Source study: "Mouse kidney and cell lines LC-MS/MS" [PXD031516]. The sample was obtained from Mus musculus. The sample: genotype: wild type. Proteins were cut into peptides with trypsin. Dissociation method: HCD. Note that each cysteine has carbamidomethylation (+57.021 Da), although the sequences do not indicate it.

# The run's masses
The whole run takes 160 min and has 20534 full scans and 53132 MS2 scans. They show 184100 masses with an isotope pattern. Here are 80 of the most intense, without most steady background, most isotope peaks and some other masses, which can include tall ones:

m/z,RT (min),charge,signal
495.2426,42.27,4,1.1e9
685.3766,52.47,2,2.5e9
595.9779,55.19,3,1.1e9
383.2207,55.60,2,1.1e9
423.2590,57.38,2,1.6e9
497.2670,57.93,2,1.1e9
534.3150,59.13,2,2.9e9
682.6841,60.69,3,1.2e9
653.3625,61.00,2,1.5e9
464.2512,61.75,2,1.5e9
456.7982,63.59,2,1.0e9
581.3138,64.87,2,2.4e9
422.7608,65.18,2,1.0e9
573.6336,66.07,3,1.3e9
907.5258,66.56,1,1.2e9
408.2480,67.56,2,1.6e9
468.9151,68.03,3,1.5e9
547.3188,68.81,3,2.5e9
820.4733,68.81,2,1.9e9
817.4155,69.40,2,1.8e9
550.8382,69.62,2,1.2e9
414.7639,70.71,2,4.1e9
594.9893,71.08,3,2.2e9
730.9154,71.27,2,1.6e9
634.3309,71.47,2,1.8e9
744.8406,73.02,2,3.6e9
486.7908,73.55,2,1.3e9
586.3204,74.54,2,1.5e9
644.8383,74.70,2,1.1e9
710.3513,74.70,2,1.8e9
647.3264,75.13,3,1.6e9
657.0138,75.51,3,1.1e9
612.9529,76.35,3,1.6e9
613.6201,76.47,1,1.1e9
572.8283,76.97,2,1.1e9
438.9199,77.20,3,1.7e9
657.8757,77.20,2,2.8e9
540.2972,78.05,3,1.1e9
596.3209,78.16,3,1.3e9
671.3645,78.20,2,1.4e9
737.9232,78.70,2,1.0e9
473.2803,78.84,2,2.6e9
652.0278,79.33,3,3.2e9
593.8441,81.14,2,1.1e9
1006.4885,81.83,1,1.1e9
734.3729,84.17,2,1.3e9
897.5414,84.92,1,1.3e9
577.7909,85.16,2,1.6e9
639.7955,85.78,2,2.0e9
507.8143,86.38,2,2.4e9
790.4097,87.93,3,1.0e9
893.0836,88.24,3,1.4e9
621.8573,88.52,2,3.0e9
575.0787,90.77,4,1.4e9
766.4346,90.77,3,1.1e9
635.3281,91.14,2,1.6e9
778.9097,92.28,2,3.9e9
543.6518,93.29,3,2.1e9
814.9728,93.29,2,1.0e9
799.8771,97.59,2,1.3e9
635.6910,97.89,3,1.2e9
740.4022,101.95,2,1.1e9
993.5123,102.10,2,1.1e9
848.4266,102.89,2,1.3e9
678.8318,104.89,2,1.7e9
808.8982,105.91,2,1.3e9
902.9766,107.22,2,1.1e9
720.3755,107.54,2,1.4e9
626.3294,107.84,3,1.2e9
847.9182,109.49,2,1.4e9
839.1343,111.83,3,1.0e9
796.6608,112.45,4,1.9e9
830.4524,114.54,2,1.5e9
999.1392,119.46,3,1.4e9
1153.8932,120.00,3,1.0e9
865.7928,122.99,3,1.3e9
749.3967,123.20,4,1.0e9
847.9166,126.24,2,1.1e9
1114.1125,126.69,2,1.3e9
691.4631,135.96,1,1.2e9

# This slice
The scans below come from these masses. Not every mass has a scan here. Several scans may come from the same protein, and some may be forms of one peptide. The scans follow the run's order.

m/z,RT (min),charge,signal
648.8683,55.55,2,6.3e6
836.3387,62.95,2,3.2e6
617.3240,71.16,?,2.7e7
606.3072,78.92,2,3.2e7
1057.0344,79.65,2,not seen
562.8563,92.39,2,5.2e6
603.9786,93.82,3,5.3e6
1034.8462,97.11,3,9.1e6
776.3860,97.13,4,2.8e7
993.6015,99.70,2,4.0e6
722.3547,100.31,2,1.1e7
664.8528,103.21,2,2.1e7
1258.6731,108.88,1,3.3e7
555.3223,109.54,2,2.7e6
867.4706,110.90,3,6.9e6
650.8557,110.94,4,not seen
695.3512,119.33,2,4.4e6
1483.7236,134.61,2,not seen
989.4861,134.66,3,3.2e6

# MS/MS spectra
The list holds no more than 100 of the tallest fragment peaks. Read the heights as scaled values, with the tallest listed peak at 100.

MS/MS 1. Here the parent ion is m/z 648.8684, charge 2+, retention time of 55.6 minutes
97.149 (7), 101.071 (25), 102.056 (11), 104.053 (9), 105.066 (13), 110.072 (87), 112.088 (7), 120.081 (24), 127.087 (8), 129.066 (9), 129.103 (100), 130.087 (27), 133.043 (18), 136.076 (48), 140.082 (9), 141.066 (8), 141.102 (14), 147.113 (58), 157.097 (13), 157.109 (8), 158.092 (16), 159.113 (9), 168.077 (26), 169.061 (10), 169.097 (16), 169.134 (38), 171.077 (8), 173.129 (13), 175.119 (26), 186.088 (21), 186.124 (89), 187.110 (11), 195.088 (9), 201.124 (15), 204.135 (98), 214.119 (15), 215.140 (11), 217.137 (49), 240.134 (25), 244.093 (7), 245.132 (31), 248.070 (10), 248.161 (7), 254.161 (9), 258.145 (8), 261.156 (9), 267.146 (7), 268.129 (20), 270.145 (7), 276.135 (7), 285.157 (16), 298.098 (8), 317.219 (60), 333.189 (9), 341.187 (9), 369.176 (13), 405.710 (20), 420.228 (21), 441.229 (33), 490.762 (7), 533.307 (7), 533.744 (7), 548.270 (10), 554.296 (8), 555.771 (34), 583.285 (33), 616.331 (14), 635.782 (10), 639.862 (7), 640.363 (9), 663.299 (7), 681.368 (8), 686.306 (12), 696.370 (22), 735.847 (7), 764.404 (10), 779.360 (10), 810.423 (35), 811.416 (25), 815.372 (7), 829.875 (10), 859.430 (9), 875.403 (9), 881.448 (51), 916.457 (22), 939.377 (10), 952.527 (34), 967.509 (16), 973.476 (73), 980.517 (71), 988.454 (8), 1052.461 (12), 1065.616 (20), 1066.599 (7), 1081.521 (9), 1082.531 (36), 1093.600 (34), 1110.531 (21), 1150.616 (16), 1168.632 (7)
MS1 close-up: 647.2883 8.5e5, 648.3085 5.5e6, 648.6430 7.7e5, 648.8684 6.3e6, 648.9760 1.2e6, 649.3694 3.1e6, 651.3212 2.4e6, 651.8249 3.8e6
Fragment annotation: y1 +K (147.113) | y2 +G (204.135) | y3 +L (317.219) | b2 +RP (254.161) | b6 (681.368) | b6^2 (341.187) | b7^2 +E (405.710) | b8 +A (881.448) | b8^2 (441.229) | b9 +V (980.517) | b9^2 (490.762) | b10 +L (1093.600) | b11 +G (1150.616) | y1-H2O (129.103) | y1-NH3 (130.087) | y2-H2O (186.124) | y2-NH3 (187.110) | a9 (952.527) | parent-H2O^2 (639.862) | imm Q (101.071) | imm E (102.056) | imm R-NH3 (112.088) | parent-H2O^2 M+1 (640.363)
Interpretation: RPEQAVEAVLGK 0.99
From: Lethal(2) giant larvae protein homolog 1 (Llgl1, Q80Y17)

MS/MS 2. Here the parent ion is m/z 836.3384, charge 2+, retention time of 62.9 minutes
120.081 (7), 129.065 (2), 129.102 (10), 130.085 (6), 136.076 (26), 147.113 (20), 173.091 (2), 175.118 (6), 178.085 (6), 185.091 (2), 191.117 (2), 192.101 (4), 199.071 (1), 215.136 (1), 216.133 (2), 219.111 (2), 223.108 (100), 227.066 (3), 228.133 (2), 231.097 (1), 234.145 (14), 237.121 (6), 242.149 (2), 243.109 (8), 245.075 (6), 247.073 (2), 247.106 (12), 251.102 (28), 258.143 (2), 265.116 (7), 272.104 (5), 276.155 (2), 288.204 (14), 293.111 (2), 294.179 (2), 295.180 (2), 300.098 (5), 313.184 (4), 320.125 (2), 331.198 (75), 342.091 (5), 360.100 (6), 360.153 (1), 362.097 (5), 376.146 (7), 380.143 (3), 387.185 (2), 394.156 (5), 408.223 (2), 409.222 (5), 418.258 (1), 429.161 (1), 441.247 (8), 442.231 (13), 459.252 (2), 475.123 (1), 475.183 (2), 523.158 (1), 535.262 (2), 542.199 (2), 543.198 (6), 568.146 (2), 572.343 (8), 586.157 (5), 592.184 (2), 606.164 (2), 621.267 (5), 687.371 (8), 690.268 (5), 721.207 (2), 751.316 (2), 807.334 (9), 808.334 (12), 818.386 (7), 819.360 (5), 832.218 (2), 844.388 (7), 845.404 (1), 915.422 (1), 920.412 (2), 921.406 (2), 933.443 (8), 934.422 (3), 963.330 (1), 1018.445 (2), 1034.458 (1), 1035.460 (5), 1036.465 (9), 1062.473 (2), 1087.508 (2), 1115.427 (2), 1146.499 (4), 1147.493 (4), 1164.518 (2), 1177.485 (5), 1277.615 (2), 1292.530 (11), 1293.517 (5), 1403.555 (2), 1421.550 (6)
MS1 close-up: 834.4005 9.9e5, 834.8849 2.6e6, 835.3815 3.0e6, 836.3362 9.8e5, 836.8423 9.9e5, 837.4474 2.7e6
Fragment annotation: y1 +K (147.113) | y2 +S (234.145) | y3 +P (331.198) | y4 +Q (459.252) | y5 +L (572.343) | y6 +D (687.371) | y8 +DM (933.443) | y9 +E (1062.473) | y10 +D (1177.485) | y11 +D (1292.530) | y12 +E (1421.550) | b2 +SY (251.102) | b3 +E (380.143) | y1-H2O (129.102) | y1-NH3 (130.085) | y2-H2O (216.133) | y3-H2O (313.184) | y4-H2O (441.247) | y4-NH3 (442.231) | y8-H2O (915.422) | y12-H2O (1403.555) | b5-H2O (592.184) | a2 (223.108) | internal PS (185.091) | internal ED-H2O (227.066) | internal LQ (242.149) | internal ED (245.075) | internal DM (247.073) | internal YE-CO (265.116) | internal YE (293.111) | internal EDD-H2O (342.091) | internal EDD (360.100) | internal DMDL (475.183) | imm Y (136.076)
Interpretation: SYEDDEDMDLQPSK 0.99
From: Mini-chromosome maintenance complex-binding protein (Mcmbp, Q8R3C0)

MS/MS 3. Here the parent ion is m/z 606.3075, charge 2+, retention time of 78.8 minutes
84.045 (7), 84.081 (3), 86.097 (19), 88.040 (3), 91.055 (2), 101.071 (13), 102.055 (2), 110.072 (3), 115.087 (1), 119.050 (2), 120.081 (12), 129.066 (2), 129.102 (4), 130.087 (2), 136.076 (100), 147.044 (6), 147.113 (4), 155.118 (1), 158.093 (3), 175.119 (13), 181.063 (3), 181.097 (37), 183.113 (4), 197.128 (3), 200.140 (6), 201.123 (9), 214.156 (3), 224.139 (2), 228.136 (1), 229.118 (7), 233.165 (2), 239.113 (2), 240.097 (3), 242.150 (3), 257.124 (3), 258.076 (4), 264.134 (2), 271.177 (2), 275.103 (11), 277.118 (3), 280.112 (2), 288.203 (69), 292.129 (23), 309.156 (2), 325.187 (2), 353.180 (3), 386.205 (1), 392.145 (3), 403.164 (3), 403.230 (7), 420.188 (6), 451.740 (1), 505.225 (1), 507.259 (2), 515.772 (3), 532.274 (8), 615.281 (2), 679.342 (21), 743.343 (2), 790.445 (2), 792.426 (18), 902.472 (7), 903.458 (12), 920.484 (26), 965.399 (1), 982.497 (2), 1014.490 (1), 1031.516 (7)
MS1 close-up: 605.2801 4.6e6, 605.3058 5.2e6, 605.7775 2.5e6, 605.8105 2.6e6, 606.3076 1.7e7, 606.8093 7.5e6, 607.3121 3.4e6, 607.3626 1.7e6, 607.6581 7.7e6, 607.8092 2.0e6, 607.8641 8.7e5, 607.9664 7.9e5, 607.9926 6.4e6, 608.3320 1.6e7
Fragment annotation: y1 +R (175.119) | y2 +I (288.203) | y3 +D (403.230) | y4 +E (532.274) | y5 +F (679.342) | y6 +L (792.426) | y7 +Q (920.484) | b2 +YQ (292.129) | b3 +Q (420.188) | y1-NH3 (158.093) | y2-NH3 (271.177) | y3-NH3 (386.205) | y7-H2O (902.472) | y7-NH3 (903.458) | y7-H2O^2 (451.740) | y8-NH3 (1031.516) | y8-H2O^2 (515.772) | b2-NH3 (275.103) | b3-NH3 (403.164) | a2 (264.134) | internal DI-CO (201.123) | internal QL-CO (214.156) | internal DI (229.118) | internal QL (242.150) | internal QQ (257.124) | internal FE (277.118) | internal FED (392.145) | imm E-H2O (84.045) | imm L/I (86.097) | imm D (88.040) | imm Q (101.071) | imm E (102.055) | imm F (120.081) | imm Y (136.076)
Interpretation: YQQLFEDIR 0.99
From: DNA replication licensing factor MCM4 (Mcm4, P49717)

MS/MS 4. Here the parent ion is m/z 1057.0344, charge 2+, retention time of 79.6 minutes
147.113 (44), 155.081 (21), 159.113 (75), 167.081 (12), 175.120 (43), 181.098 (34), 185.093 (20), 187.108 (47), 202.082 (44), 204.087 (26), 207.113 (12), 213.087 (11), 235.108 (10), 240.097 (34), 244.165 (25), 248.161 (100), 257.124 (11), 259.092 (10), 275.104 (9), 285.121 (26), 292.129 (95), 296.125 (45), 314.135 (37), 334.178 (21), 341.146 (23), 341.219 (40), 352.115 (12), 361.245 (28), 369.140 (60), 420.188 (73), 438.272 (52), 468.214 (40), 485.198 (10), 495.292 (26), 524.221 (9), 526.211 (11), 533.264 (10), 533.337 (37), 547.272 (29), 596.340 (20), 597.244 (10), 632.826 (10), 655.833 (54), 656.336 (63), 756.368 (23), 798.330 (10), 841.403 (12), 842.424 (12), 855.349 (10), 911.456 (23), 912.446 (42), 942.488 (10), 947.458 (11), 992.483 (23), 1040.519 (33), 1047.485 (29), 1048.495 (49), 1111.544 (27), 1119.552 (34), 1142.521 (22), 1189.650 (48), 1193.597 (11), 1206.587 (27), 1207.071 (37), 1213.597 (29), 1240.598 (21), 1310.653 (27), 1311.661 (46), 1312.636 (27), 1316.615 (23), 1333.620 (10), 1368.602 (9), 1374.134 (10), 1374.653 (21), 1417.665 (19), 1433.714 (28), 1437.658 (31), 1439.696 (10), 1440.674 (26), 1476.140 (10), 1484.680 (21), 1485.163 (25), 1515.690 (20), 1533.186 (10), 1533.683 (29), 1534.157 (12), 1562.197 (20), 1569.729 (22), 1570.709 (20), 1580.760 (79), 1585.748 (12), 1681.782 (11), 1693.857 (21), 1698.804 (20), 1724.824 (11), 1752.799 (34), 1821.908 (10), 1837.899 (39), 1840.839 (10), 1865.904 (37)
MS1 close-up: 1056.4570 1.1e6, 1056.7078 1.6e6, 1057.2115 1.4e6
Against scan 3, the neutral mass is about 901.45 Da heavier. Shared peaks include that scan's b2 and b3. Shifted by that mass: scan 3's y2 to 1189.650 (y11 here), y4 to 1433.714 (y13 here), y6 to 1693.857 (y15 here), y7 to 1821.908 (y16 here).
Fragment annotation: y1 +K (147.113) | y2 +T (248.161) | y3 +I (361.245) | y5 +TA (533.337) | y11 (1189.650) | y13 +ED (1433.714) | y15 +LF (1693.857) | y16 +Q (1821.908) | y16^2 (911.456) | b2 +YQ (292.129) | b3 +Q (420.188) | b4 +L (533.264) | b9 (1193.597) | b13 (1580.760) | b14 +T (1681.782) | b14^2 (841.403) | b15 +A (1752.799) | b16 +I (1865.904) | b2-NH3 (275.104) | a15 (1724.824) | a16 (1837.899)
Interpretation: YQQLFEDIRGQSDTAITK 0.99
From: DNA replication licensing factor MCM4 (Mcm4, P49717)

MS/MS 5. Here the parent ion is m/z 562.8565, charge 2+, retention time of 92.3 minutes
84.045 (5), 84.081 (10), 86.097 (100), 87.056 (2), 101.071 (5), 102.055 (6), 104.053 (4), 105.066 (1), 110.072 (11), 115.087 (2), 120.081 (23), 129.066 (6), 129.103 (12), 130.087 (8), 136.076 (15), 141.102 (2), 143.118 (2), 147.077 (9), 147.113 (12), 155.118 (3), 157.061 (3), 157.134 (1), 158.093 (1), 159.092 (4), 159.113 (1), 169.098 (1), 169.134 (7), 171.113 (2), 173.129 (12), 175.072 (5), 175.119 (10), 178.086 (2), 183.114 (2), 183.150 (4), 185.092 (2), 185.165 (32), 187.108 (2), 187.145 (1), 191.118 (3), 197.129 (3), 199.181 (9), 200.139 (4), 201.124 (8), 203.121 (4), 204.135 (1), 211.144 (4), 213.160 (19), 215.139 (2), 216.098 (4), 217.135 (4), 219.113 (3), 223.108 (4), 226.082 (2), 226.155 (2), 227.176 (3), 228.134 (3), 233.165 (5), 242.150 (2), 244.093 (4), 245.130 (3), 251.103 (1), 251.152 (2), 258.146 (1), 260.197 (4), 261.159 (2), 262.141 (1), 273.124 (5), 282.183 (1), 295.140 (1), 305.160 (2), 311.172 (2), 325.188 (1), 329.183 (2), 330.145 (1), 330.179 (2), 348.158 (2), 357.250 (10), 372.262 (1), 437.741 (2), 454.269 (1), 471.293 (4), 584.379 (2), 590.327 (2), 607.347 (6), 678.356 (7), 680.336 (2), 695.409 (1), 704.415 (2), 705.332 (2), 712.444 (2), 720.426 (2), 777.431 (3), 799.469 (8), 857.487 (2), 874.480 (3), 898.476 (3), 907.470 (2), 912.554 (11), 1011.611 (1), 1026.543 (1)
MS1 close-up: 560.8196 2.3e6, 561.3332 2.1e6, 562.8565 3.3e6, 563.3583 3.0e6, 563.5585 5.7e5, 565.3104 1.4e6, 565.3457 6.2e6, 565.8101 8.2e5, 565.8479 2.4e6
Fragment annotation: y1 +K (147.113) | y2 +L (260.197) | y3 +P (357.250) | y4 +N (471.293) | y5 +L (584.379) | y7 +SQ (799.469) | y8 +L (912.554) | b2 +IV (213.160) | y1-H2O (129.103) | y1-NH3 (130.087) | y4-NH3 (454.269) | y6-NH3 (695.409) | a2 (185.165) | internal LSQ-H2O (311.172) | internal LNP (325.188) | internal LSQ (329.183) | imm Q-NH3 (84.045) | imm K-NH3 (84.081) | imm L/I (86.097) | imm N (87.056) | imm Q (101.071)
Interpretation: IVLSQLNPLK 0.99
From: RNA polymerase I-specific transcription initiation factor RRN3 (Rrn3, B2RS91)
Likely interfering peptide: YSPVDFLQR (2+, m/z 562.79): y1 (175.119) | b2 (251.103) | b3 (348.158) | y5 (678.356) | y6 (777.431) | y7 (874.480)

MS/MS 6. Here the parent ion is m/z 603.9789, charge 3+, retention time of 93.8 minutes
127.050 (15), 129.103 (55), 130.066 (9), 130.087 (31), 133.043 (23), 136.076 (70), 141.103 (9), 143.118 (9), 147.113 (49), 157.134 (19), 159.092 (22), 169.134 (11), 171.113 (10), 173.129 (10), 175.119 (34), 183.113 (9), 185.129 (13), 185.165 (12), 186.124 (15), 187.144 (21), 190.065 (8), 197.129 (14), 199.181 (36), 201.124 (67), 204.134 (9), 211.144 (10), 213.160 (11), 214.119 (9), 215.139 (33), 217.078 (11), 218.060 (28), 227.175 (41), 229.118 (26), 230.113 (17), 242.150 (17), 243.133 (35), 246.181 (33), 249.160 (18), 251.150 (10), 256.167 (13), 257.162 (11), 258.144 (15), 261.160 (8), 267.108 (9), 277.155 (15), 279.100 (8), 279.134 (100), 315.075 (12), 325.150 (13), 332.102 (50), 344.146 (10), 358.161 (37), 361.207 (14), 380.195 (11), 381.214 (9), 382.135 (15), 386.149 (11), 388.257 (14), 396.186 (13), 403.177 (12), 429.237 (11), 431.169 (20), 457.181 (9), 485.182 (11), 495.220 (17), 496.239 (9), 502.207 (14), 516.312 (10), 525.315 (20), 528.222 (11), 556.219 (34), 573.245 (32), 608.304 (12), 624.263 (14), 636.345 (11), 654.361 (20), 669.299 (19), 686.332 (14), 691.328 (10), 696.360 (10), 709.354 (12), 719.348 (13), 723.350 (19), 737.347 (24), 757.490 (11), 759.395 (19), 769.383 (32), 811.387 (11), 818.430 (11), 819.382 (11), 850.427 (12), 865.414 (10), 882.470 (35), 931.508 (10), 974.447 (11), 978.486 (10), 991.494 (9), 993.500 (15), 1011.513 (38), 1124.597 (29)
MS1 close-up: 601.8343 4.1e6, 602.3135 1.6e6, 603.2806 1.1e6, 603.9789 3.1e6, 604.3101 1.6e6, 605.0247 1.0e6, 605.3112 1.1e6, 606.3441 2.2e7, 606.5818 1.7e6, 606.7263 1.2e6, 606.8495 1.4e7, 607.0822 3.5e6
Fragment annotation: y1 +K (147.113) | y3 +LQ (388.257) | y4 +H (525.315) | y5 +E (654.361) | y6 +D (769.383) | y7 +L (882.470) | y8 +E (1011.513) | y9 +L (1124.597) | b2 +CG (218.060) | b3 +N (332.102) | b4 +V (431.169) | b5 +A (502.207) | b6 +A (573.245) | b7 +I (686.332) | y1-H2O (129.103) | y1-NH3 (130.087) | y2-H2O (257.162) | y2-NH3 (258.144) | y5-H2O (636.345) | y8-H2O (993.500) | b3-NH3 (315.075) | b5-NH3 (485.182) | b6-NH3 (556.219) | b7-NH3 (669.299) | a1 (133.043) | a2 (190.065) | a4 (403.177) | internal VAA (242.150) | internal AAI (256.167) | internal ELD (358.161) | internal EHL (380.195) | internal DEH (382.135) | internal LDEH (495.220)
Interpretation: CGNVAAILELDEHLQK 0.99
From: Serine/threonine-protein phosphatase 4 catalytic subunit (Ppp4c, P97470)

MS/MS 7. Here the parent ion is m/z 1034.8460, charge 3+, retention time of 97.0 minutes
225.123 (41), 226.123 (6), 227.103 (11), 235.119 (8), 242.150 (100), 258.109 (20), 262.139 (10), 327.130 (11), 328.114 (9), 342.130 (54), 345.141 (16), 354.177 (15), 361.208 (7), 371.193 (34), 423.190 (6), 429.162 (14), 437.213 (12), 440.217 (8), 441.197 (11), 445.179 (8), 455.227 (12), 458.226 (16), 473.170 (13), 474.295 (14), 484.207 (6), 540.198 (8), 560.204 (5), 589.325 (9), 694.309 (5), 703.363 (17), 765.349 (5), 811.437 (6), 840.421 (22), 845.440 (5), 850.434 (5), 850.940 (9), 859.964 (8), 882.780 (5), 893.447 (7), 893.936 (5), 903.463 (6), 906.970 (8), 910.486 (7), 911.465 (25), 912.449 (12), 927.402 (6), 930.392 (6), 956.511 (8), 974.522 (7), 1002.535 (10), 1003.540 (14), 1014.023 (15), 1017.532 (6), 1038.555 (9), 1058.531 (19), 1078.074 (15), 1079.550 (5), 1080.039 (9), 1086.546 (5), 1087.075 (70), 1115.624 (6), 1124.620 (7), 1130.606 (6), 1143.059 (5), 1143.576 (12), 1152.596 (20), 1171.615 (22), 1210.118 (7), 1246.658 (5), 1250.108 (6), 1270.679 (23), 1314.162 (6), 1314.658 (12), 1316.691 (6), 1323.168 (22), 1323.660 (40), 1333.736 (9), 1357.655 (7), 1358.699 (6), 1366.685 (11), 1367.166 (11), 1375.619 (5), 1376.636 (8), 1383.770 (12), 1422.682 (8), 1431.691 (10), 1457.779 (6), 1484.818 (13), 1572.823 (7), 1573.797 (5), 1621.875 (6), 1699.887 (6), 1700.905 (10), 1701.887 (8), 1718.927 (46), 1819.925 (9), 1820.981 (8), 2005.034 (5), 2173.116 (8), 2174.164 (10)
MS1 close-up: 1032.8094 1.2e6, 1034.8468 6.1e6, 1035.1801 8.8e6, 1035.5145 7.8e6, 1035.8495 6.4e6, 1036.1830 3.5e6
Fragment annotation: y2 +DK (262.139) | y3 +V (361.208) | y4 +L (474.295) | y5 +D (589.325) | y6 +N (703.363) | y7 +H (840.421) | y8 +A (911.465) | y9 +F (1058.531) | y10 +L (1171.615) | y11 +V (1270.679) | y12 +I (1383.770) | y13 +T (1484.818) | y14 +H (1621.875) | y14^2 (811.437) | y15 +P (1718.927) | y15^2 (859.964) | y16^2 +T (910.486) | y17^2 +Q (974.522) | y18 +G (2005.034) | y19^2 +A (1038.555) | y20 +P (2173.116) | y20^2 (1087.075) | y21^2 +M (1152.596) | y22^2 +D (1210.118) | y24^2 +PE (1323.168) | y25^2 +S (1366.685) | b2 +LQ (242.150) | b3 +E (371.193) | b4 +S (458.226) | b8 (930.392) | y8-H2O (893.447) | y15-H2O (1700.905) | y15-NH3 (1701.887) | y20-H2O^2 (1078.074) | y21-H2O^2 (1143.576) | y24-H2O^2 (1314.162) | y24-NH3^2 (1314.658) | y25-H2O^2 (1357.655) | y26-NH3^2 (1422.682) | b2-NH3 (225.123) | b4-H2O (440.217) | b4-NH3 (441.197) | internal PE (227.103) | internal PH (235.119) | internal QE (258.109) | internal QES-H2O (327.130) | internal PED (342.130) | internal QES (345.141) | internal PAGQ (354.177) | internal SPED (429.162) | internal TPHT (437.213) | internal PAGQT (455.227) | internal PEDM (473.170) | y24^2 M+1 (1323.660)
Interpretation: LQESPEDMPAGQTPHTIVLFAHNDLVDK 0.99
From: DNA replication licensing factor MCM4 (Mcm4, P49717)

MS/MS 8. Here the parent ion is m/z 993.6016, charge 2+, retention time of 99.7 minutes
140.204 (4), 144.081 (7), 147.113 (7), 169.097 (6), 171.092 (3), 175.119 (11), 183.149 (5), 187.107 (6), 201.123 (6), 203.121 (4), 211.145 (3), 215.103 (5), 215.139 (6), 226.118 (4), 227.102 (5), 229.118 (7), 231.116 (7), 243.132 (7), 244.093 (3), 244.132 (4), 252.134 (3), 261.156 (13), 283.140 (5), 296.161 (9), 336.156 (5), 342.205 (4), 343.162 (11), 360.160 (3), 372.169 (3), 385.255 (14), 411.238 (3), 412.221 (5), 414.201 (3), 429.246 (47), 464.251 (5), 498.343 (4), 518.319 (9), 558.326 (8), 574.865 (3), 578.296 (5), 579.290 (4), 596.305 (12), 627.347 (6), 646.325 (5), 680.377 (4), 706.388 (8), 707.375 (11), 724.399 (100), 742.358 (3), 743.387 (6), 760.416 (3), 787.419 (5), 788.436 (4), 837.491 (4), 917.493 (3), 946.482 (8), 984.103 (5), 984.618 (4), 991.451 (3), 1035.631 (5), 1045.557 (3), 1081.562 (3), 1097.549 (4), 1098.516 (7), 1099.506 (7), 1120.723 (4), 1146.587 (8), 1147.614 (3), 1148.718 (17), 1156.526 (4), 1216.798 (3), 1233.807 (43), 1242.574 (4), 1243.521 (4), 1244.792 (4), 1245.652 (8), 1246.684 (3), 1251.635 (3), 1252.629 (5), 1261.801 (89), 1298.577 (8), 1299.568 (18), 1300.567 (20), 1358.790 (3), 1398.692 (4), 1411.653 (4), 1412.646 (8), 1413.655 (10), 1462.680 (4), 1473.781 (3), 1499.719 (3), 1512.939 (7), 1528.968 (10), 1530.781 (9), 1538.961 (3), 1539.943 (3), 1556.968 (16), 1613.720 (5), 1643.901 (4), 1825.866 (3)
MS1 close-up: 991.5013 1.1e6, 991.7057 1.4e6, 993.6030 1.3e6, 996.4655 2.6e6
Fragment annotation: y1 +K (147.113) | y2 +N (261.156) | y4 +PA (429.246) | y6 +PT (627.347) | y7 +P (724.399) | y8 +L (837.491) | b10 (1035.631) | b10^2 (518.319) | b11 +L (1148.718) | b11^2 (574.865) | b12 +L (1261.801) | b15 +PPT (1556.968) | y2-NH3 (244.132) | y4-H2O (411.238) | y4-NH3 (412.221) | y7-H2O (706.388) | y7-NH3 (707.375) | a11 (1120.723) | a12 (1233.807) | a15 (1528.968) | parent-H2O^2 (984.103) | internal PA (169.097) | internal PL-CO (183.149) | internal PL (211.145) | internal PAN (283.140) | internal PPT (296.161) | internal PPTPA (464.251) | internal PPTPAN (578.296)
Interpretation: RPLLVLGSQALLPPTPANK as its M+1 isotope 0.90
From: 2-hydroxyacyl-CoA lyase 2 (Ilvbl, Q8BU33)

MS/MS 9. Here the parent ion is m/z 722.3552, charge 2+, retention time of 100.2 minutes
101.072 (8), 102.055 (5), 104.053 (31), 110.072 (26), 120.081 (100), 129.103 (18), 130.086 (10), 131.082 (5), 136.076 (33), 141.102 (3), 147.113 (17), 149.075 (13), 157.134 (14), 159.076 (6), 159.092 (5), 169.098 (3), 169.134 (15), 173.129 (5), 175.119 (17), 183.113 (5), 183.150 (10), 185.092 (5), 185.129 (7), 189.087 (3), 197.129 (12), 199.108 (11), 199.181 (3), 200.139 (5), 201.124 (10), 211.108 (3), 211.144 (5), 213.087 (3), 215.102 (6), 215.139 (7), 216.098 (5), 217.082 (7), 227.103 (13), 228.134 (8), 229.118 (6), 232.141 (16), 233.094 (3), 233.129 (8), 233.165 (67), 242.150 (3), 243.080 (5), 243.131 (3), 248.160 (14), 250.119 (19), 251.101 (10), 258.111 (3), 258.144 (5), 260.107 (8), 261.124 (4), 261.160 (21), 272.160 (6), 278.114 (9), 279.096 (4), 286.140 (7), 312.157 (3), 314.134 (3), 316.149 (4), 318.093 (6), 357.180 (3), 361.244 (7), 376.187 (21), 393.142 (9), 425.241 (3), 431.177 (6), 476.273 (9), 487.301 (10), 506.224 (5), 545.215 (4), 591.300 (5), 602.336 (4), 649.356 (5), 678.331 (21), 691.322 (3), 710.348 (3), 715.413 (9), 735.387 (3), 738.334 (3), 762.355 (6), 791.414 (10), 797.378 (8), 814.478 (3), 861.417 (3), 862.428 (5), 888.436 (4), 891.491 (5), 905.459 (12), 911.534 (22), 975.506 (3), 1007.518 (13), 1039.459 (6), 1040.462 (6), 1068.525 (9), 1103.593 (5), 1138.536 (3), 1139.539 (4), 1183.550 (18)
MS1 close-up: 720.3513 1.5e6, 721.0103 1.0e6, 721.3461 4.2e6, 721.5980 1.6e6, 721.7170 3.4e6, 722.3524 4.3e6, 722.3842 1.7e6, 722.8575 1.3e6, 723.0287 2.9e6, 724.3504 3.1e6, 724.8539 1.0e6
Fragment annotation: y1 +K (147.113) | y2 +T (248.160) | y3 +I (361.244) | y4 +D (476.273) | y5 +D (591.300) | y6 +S (678.331) | y7 +L (791.414) | y8 +N (905.459) | y9 +Y (1068.525) | y10 +D (1183.550) | b2 +FL (261.160) | b3 +D (376.187) | y1-H2O (129.103) | y1-NH3 (130.086) | y8-NH3 (888.436) | a2 (233.165) | internal LSD (316.149) | internal SDD (318.093) | internal DYN (393.142) | internal LSDD (431.177) | internal LDYN (506.224) | imm F (120.081) | imm Y (136.076)
Interpretation: FLDYNLSDDITK 0.99
From: Mini-chromosome maintenance complex-binding protein (Mcmbp, Q8R3C0)

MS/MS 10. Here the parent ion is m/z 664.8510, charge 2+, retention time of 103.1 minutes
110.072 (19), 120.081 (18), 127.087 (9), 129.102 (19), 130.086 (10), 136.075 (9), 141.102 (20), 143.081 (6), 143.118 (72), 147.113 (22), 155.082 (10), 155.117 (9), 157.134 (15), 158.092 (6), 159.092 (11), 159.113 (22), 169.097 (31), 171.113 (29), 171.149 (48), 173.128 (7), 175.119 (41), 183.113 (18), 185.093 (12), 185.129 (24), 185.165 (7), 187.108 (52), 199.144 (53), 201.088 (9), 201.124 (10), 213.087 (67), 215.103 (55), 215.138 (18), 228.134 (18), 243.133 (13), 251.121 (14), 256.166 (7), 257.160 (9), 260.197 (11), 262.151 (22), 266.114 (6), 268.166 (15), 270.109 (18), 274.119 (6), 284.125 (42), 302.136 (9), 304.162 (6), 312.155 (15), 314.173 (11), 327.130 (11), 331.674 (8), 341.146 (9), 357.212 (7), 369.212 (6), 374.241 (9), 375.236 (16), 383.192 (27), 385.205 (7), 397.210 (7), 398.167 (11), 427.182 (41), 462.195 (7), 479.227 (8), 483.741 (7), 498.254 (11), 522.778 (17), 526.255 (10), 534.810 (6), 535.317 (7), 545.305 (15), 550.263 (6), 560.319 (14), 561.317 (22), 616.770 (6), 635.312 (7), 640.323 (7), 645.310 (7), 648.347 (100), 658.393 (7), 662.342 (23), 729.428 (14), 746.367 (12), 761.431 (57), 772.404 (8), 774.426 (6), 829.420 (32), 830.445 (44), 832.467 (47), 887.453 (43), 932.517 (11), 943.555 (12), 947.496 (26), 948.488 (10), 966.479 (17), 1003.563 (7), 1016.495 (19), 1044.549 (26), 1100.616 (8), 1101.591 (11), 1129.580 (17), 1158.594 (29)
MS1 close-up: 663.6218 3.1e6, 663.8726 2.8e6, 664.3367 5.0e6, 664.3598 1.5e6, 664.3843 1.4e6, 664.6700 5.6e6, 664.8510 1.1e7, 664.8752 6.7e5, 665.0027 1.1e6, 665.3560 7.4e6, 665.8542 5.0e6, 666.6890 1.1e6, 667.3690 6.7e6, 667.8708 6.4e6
Fragment annotation: y1 +R (175.119) | y2 +S (262.151) | y3 +I (375.236) | y4 +W (561.317) | y5 +S (648.347) | y6 +I (761.431) | y7 +A (832.467) | y8 +D (947.496) | y9 +P (1044.549) | y9^2 (522.778) | y11 +GG (1158.594) | b2 +GL (171.113) | b3 +G (228.134) | y1-NH3 (158.092) | b6-H2O (479.227) | b7-H2O (550.263) | a2 (143.118) | internal GPD (270.109) | internal PDA (284.125) | internal GGPD (327.130) | internal GPDA (341.146) | internal PDAI (397.210) | imm W (159.092)
Interpretation: GLGGPDAISWISR 0.99
From: Deoxyhypusine hydroxylase (Dohh, Q99LN9)
Likely interfering peptide: VDVSVPDVDVHGPDWNLK (3+, m/z 664.33): y1 (147.113) | b2 (215.103) | y2 (260.197) | b3 (314.173) | y3 (374.241) | y4 (560.319) | y6 (772.404) | y7 (829.420) | y8 (966.479)

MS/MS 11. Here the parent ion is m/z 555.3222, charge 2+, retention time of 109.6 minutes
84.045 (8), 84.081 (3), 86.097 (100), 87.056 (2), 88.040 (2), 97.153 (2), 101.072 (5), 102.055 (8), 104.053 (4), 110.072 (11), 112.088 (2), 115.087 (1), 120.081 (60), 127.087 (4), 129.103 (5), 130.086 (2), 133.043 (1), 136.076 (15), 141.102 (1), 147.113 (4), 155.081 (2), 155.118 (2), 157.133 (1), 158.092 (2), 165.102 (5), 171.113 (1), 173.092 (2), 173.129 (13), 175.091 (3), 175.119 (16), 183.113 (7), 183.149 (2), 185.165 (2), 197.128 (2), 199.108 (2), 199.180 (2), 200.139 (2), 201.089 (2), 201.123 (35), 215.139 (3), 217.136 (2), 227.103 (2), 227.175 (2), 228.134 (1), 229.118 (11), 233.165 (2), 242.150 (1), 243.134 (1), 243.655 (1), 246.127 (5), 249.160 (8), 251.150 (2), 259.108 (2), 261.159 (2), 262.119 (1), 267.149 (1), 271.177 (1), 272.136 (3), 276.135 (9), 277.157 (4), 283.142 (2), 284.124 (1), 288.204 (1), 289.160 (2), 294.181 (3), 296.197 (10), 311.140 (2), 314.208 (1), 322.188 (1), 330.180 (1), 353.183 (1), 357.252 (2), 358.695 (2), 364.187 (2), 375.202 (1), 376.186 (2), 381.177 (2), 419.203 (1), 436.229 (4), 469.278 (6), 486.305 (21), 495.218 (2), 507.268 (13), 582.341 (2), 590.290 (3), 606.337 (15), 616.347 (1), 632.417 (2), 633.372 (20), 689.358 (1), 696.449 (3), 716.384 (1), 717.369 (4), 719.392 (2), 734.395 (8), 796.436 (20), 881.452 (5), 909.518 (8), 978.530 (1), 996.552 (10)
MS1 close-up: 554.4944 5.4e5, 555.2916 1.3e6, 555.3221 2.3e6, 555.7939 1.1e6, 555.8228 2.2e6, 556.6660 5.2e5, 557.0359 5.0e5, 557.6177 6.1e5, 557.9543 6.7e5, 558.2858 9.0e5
Fragment annotation: y1 +R (175.119) | y2 +L (288.204) | y4 +PT (486.305) | y4^2 (243.655) | y5 +F (633.372) | y6 +Y (796.436) | y7 +L (909.518) | y8 +S (996.552) | b2 +IS (201.123) | b3 +L (314.208) | y1-NH3 (158.092) | y2-NH3 (271.177) | y4-NH3 (469.278) | y5-NH3 (616.347) | b2-H2O (183.113) | b3-H2O (296.197) | a2 (173.129) | internal PT-CO (171.113) | internal TL-H2O (197.128) | internal PT (199.108) | internal TL (215.139) | internal LY-CO (249.160) | internal LY (277.157) | internal YF-CO (283.142) | internal YF (311.140) | internal SLY (364.187) | imm L/I (86.097) | imm R-NH3 (112.088) | imm F (120.081) | imm Y (136.076)
Interpretation: ISLYFPTLR 0.99
From: RNA polymerase I-specific transcription initiation factor RRN3 (Rrn3, B2RS91)
Likely interfering peptide: DLFQVAFNR (2+, m/z 555.29): b2 (229.118) | y2 (289.160) | b3 (376.186) | y3 (436.229) | y4 (507.268) | y5 (606.337) | y6 (734.395)

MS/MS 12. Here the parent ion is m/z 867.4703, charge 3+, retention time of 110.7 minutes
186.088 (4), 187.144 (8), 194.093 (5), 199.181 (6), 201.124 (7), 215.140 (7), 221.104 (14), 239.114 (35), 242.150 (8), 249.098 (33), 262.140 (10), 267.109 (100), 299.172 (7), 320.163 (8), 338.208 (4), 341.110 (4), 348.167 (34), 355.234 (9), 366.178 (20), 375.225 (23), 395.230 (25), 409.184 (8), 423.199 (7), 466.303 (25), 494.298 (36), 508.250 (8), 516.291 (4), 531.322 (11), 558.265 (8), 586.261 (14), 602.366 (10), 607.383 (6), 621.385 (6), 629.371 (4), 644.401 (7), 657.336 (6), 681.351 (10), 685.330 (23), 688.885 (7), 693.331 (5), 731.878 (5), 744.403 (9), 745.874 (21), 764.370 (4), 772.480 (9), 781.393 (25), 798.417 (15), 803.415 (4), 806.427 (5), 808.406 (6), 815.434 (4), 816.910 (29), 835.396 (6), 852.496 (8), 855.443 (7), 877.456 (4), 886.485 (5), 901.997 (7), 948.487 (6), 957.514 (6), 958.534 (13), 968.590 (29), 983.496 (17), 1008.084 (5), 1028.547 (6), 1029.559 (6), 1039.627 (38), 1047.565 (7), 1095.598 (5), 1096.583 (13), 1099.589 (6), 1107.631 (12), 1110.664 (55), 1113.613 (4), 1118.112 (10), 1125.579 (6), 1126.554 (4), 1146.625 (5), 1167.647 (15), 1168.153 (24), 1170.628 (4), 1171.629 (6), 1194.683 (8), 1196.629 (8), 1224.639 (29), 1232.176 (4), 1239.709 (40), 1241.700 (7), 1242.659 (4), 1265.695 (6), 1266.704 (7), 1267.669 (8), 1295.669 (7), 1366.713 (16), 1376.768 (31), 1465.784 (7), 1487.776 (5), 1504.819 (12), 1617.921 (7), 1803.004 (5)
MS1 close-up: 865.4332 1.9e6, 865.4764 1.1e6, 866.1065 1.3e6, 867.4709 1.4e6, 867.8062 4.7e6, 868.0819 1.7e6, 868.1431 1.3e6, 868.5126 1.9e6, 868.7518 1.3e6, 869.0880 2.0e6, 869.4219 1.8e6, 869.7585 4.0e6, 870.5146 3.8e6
Fragment annotation: y5 (531.322) | y6 +A (602.366) | y8 +GL (772.480) | y10 +VP (968.590) | y11 +A (1039.627) | y12 +A (1110.664) | y13 +E (1239.709) | y14 +H (1376.768) | y14^2 (688.885) | y15 +Q (1504.819) | y16 +L (1617.921) | y18 +GQ (1803.004) | y18^2 (901.997) | y19^2 +L (958.534) | y20^2 +V (1008.084) | y22^2 +GY (1118.112) | y23^2 +V (1167.647) | y24^2 +E (1232.176) | b2 +HE (267.109) | b3 +V (366.178) | b4 +G (423.199) | b5 +Y (586.261) | b6 +V (685.330) | b7 +L (798.417) | b8 +G (855.443) | b9 +Q (983.496) | b10 +L (1096.583) | b11 +Q (1224.639) | b12^2 +H (681.351) | b13^2 +E (745.874) | b14^2 +A (781.393) | b15^2 +A (816.910) | y9-NH3 (852.496) | y15-NH3^2 (744.403) | b2-H2O (249.098) | b3-H2O (348.167) | b15-NH3^2 (808.406) | a2 (239.114) | a5 (558.265) | a6 (657.336) | internal GQ (186.088) | internal TL-CO (187.144) | internal TL (215.140) | internal QL (242.150) | internal LGQ (299.172) | internal VGY (320.163) | internal HEAA (409.184) | internal LQHE (508.250) | y23^2 M+1 (1168.153)
Interpretation: HEVGYVLGQLQHEAAVPGLAATLAR 0.99
From: Deoxyhypusine hydroxylase (Dohh, Q99LN9)

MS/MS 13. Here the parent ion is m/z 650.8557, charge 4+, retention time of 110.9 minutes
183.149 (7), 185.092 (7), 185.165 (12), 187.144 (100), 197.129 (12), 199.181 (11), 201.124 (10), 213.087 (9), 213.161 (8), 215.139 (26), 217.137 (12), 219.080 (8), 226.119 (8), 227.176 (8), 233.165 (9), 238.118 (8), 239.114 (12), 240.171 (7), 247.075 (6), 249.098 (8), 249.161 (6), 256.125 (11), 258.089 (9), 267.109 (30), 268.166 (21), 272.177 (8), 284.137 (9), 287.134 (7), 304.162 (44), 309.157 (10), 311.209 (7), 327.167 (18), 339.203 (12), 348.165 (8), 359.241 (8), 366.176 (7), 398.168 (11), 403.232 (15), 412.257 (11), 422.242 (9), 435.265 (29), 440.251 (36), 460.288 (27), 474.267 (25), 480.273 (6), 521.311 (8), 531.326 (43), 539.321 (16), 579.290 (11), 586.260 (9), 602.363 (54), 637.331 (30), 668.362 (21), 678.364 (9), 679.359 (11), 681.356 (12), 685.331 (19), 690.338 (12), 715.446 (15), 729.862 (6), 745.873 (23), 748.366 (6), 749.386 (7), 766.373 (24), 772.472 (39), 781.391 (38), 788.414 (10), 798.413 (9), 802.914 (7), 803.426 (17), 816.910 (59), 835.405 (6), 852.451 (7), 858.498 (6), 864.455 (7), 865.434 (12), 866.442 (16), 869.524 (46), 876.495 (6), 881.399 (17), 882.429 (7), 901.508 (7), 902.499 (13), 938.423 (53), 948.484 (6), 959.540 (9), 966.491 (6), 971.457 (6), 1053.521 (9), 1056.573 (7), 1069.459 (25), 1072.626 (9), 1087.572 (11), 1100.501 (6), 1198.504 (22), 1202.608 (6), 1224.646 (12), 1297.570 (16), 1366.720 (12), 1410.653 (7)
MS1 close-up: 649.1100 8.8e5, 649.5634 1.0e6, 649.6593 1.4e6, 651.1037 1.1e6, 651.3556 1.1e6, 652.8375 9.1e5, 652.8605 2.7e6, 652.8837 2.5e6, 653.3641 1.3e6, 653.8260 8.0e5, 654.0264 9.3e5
Same neutral mass as scan 12, at another charge and at about the same time. Shared peaks include scan 12's b11, b12^2, b13^2, b14^2, b15^2, y5, y6 and y8.
Fragment annotation: y3 +LAR (359.241) | y4 +T (460.288) | y5 +A (531.326) | y6 +A (602.363) | y7 +L (715.446) | y8 +G (772.472) | y9 +P (869.524) | y9^2 (435.265) | b2 +HE (267.109) | b3 +V (366.176) | b5 +GY (586.260) | b6 +V (685.331) | b7 +L (798.413) | b11 (1224.646) | b12^2 +H (681.356) | b13^2 +E (745.873) | b14^2 +A (781.391) | b15^2 +A (816.910) | b16^2 +V (866.442) | b2-H2O (249.098) | b3-H2O (348.165) | a2 (239.114) | internal AVP (268.166) | internal AAVP (339.203) | internal LGQL (412.257)
Interpretation: HEVGYVLGQLQHEAAVPGLAATLAR 0.99
From: Deoxyhypusine hydroxylase (Dohh, Q99LN9)
Likely interfering peptide: TIPGTALVEMGDEYAVER (3+, m/z 650.99): b2 (215.139) | y2 (304.162) | y3 (403.232) | y4 (474.267) | y5 (637.331) | y6 (766.373) | y7 (881.399) | y8 (938.423) | y9 (1069.459) | y10 (1198.504) | y11 (1297.570) | y12 (1410.653)

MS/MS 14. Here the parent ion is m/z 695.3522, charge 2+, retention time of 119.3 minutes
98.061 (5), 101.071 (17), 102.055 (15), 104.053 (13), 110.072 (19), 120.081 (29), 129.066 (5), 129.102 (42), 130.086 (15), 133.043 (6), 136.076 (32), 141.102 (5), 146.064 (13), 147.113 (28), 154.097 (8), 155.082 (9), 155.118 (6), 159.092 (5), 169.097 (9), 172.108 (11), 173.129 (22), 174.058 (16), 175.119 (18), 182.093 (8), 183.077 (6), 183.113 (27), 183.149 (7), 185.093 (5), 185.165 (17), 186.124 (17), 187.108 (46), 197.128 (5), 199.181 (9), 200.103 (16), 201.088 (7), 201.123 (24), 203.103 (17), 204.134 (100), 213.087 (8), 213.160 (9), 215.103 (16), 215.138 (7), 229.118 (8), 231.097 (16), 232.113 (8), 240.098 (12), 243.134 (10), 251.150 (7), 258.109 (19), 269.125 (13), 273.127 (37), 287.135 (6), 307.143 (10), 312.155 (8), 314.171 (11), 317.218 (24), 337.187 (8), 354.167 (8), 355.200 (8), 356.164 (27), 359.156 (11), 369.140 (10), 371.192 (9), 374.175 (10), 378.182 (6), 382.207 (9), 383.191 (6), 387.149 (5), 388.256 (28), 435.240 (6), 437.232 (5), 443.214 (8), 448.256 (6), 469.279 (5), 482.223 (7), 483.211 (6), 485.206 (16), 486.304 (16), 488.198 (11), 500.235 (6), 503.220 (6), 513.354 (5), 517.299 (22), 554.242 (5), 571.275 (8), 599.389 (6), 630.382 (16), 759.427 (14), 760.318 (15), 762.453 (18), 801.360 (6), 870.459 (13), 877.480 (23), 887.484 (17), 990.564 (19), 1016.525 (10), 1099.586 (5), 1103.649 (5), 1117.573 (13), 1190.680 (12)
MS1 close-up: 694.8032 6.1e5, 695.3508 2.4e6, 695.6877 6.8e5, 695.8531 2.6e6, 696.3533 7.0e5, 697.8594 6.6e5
Fragment annotation: y1 +K (147.113) | y2 +G (204.134) | y3 +I (317.218) | y4 +A (388.256) | y5 +E (517.299) | y6 +I (630.382) | y7 +E (759.427) | y8 +Q (887.484) | y9 +E (1016.525) | y10 +T (1117.573) | b1 +[Acetyl]-M (174.058) | b2 +V (273.127) | b3 +T (374.175) | b4 +E (503.220) | b6 +QE (760.318) | y1-H2O (129.102) | y1-NH3 (130.086) | y2-H2O (186.124) | y2-NH3 (187.108) | y8-NH3 (870.459) | y8-H2O^2 (435.240) | b3-H2O (356.164) | b4-H2O (485.206) | a1 (146.064) | internal IEA (314.171) | internal TEQ (359.156) | internal EQE-H2O (369.140) | internal QEI (371.192) | internal EQE (387.149) | internal EIEA (443.214) | internal TEQE (488.198) | internal EQEI (500.235) | imm Q (101.071) | imm E (102.055) | imm M (104.053)
Interpretation: [Acetyl]-MVTEQEIEAIGK 0.99
From: Deoxyhypusine hydroxylase (Dohh, Q99LN9)

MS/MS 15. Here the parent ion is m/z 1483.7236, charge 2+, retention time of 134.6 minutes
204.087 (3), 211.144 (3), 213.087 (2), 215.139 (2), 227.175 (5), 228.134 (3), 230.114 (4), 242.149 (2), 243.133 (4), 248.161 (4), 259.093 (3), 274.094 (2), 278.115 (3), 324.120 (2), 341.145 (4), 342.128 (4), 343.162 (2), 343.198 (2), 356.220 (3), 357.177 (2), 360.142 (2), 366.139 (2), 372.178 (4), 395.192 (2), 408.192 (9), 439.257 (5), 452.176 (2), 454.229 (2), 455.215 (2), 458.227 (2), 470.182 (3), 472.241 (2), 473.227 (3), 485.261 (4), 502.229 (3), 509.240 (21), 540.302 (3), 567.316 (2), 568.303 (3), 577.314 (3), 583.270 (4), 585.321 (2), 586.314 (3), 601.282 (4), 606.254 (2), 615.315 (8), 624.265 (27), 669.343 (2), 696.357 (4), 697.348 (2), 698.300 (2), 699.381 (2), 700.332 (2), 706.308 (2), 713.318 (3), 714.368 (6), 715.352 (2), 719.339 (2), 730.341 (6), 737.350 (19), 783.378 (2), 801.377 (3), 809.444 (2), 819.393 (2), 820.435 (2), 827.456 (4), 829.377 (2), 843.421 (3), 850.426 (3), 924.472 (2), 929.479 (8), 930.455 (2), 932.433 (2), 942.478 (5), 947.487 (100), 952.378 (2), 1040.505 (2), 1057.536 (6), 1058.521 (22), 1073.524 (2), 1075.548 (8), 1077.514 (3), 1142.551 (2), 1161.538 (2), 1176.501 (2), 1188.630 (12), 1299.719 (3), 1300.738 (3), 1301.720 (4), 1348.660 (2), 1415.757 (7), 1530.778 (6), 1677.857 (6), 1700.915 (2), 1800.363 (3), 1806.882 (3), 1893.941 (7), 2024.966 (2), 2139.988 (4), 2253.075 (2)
Fragment annotation: y2 +TK (248.161) | y3 +C (408.192) | y4 +T (509.240) | y5 +D (624.265) | y6 +I (737.350) | y7 +I (850.426) | y8 +P (947.487) | y9 +Q (1075.548) | y10 +L (1188.630) | y11 +L (1301.720) | y12 +N (1415.757) | y13 +D (1530.778) | y14 +F (1677.857) | y15 +E (1806.882) | y16 +S (1893.941) | y17 +M (2024.966) | y18 +D (2139.988) | y19 +L (2253.075) | b2 +LL (227.175) | b3 +E (356.220) | b4 +E (485.261) | b5 +T (586.314) | b6 +Q (714.368) | b7 +L (827.456) | b8 +D (942.478) | b9 +M (1073.524) | y5-H2O (606.254) | y6-H2O (719.339) | y8-H2O (929.479) | y8-NH3 (930.455) | y9-H2O (1057.536) | y9-NH3 (1058.521) | y12-H2O^2 (699.381) | b5-H2O (568.303) | b6-H2O (696.357) | b6-NH3 (697.348) | b7-H2O (809.444) | b8-H2O (924.472) | b10-H2O (1142.551) | internal PI (211.144) | internal LE-CO (215.139) | internal NL (228.134) | internal TQ (230.114) | internal QL (242.149) | internal LE (243.133) | internal EE (259.093) | internal EET-H2O (342.128) | internal DNL (343.162) | internal TQL (343.198) | internal QLD (357.177) | internal EET (360.142) | internal LEE (372.178) | internal PIID (439.257) | internal TQLD (458.227) | internal ETQL (472.241) | internal LEET (473.227) | internal PIIDT (540.302) | internal PIIDTC (700.332)
Interpretation: LLEETQLDMSEFDNLLQPIIDTCTK 0.99
From: Calcium homeostasis endoplasmic reticulum protein (Cherp, Q8CGZ0)

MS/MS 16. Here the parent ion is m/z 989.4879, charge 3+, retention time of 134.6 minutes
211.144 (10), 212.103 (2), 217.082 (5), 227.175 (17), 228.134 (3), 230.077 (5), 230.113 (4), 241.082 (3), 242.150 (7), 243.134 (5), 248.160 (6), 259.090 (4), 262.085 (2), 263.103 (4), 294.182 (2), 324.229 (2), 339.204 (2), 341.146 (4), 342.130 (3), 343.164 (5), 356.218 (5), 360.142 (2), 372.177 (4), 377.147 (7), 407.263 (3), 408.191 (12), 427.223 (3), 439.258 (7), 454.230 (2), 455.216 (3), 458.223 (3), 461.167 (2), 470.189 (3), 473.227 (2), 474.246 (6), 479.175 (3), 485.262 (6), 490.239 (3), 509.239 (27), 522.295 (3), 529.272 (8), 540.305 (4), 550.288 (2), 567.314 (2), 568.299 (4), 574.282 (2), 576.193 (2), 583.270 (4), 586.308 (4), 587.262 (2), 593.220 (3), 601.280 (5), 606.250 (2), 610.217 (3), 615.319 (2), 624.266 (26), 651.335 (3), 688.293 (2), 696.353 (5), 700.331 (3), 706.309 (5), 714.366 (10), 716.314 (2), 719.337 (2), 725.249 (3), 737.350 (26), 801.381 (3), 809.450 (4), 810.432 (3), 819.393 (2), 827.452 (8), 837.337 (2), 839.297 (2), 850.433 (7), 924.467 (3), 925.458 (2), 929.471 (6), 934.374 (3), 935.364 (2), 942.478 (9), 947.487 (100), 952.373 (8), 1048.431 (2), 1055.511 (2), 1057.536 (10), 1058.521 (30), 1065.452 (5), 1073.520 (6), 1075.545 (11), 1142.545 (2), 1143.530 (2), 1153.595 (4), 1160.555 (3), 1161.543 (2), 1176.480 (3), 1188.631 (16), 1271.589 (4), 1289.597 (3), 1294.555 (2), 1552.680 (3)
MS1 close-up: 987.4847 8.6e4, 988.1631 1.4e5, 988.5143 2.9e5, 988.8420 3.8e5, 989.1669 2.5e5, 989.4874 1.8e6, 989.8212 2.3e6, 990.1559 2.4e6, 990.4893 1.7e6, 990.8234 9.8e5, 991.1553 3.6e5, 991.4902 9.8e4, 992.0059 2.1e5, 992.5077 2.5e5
The same neutral mass as scan 15, at another charge and at about the same time. Recurring here: scan 15's y3, y4, y5, y6, y7, y8, y9 and y10.
Fragment annotation: y2 +TK (248.160) | y3 +C (408.191) | y4 +T (509.239) | y5 +D (624.266) | y6 +I (737.350) | y7 +I (850.433) | y8 +P (947.487) | y8^2 (474.246) | y9 +Q (1075.545) | y10 +L (1188.631) | b2 +LL (227.175) | b3 +E (356.218) | b4 +E (485.262) | b5 +T (586.308) | b6 +Q (714.366) | b7 +L (827.452) | b8 +D (942.478) | b9 +M (1073.520) | b10 +S (1160.555) | b11 +E (1289.597) | y5-H2O (606.250) | y6-H2O (719.337) | y8-H2O (929.471) | y9-H2O (1057.536) | y9-NH3 (1058.521) | y9-H2O^2 (529.272) | b5-H2O (568.299) | b6-H2O (696.353) | b7-NH3 (810.432) | b8-H2O (924.467) | b8-NH3 (925.458) | b9-H2O (1055.511) | b10-H2O (1142.545) | b10-NH3 (1143.530) | b11-H2O (1271.589) | internal PI (211.144) | internal TQ-H2O (212.103) | internal SE (217.082) | internal NL (228.134) | internal DN (230.077) | internal TQ (230.113) | internal EE-H2O (241.082) | internal QL (242.150) | internal LE (243.134) | internal EE (259.090) | internal TC (262.085) | internal FD (263.103) | internal PII (324.229) | internal LQP (339.204) | internal EET-H2O (342.130) | internal DNL (343.164) | internal EET (360.142) | internal LEE (372.177) | internal FDN (377.147) | internal PIID (439.258) | internal TQLD (458.223) | internal LEET (473.227) | internal SEFD (479.175) | internal PIIDT (540.305) | internal PIIDTC (700.331)
Interpretation: LLEETQLDMSEFDNLLQPIIDTCTK 0.99
From: Calcium homeostasis endoplasmic reticulum protein (Cherp, Q8CGZ0)

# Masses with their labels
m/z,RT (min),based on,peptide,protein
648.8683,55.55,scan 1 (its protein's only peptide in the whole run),RPEQAVEAVLGK,Llgl1 (rests on one peptide)
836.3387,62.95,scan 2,SYEDDEDMDLQPSK,Mcmbp
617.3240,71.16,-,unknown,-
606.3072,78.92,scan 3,YQQLFEDIR,Mcm4
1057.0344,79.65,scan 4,YQQLFEDIRGQSDTAITK,Mcm4
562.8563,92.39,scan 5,IVLSQLNPLK,Rrn3
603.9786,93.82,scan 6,CGNVAAILELDEHLQK,Ppp4c
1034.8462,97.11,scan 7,LQESPEDMPAGQTPHTIVLFAHNDLVDK,Mcm4
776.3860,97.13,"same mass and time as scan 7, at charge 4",LQESPEDMPAGQTPHTIVLFAHNDLVDK,Mcm4
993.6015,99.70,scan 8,RPLLVLGSQALLPPTPANK as its M+1 isotope,Ilvbl
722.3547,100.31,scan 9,FLDYNLSDDITK,Mcmbp
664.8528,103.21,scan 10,GLGGPDAISWISR,Dohh
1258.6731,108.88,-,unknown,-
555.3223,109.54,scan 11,ISLYFPTLR,Rrn3
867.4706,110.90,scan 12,HEVGYVLGQLQHEAAVPGLAATLAR,Dohh
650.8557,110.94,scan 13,HEVGYVLGQLQHEAAVPGLAATLAR,Dohh
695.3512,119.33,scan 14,[Acetyl]-MVTEQEIEAIGK,Dohh
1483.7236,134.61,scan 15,LLEETQLDMSEFDNLLQPIIDTCTK,Cherp
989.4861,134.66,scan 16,LLEETQLDMSEFDNLLQPIIDTCTK,Cherp

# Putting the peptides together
- Scans 2 and 9: 2 peptides of Mini-chromosome maintenance complex-binding protein (Mcmbp, Q8R3C0). These scans cover residues 167-180 and 560-571 of its 642 residues.
- Scans 3, 4 and 7: 3 peptides of DNA replication licensing factor MCM4 (Mcm4, P49717). These scans cover residues 353-380 and 819-836 of its 862 residues.
- Scans 5 and 11: 2 peptides of RNA polymerase I-specific transcription initiation factor RRN3 (Rrn3, B2RS91). These scans cover residues 230-238 and 492-501 of its 656 residues.
- Scans 10, 12, 13 and 14: 3 peptides of Deoxyhypusine hydroxylase (Dohh, Q99LN9). These scans cover residues 1-12, 33-45 and 208-232 of its 302 residues.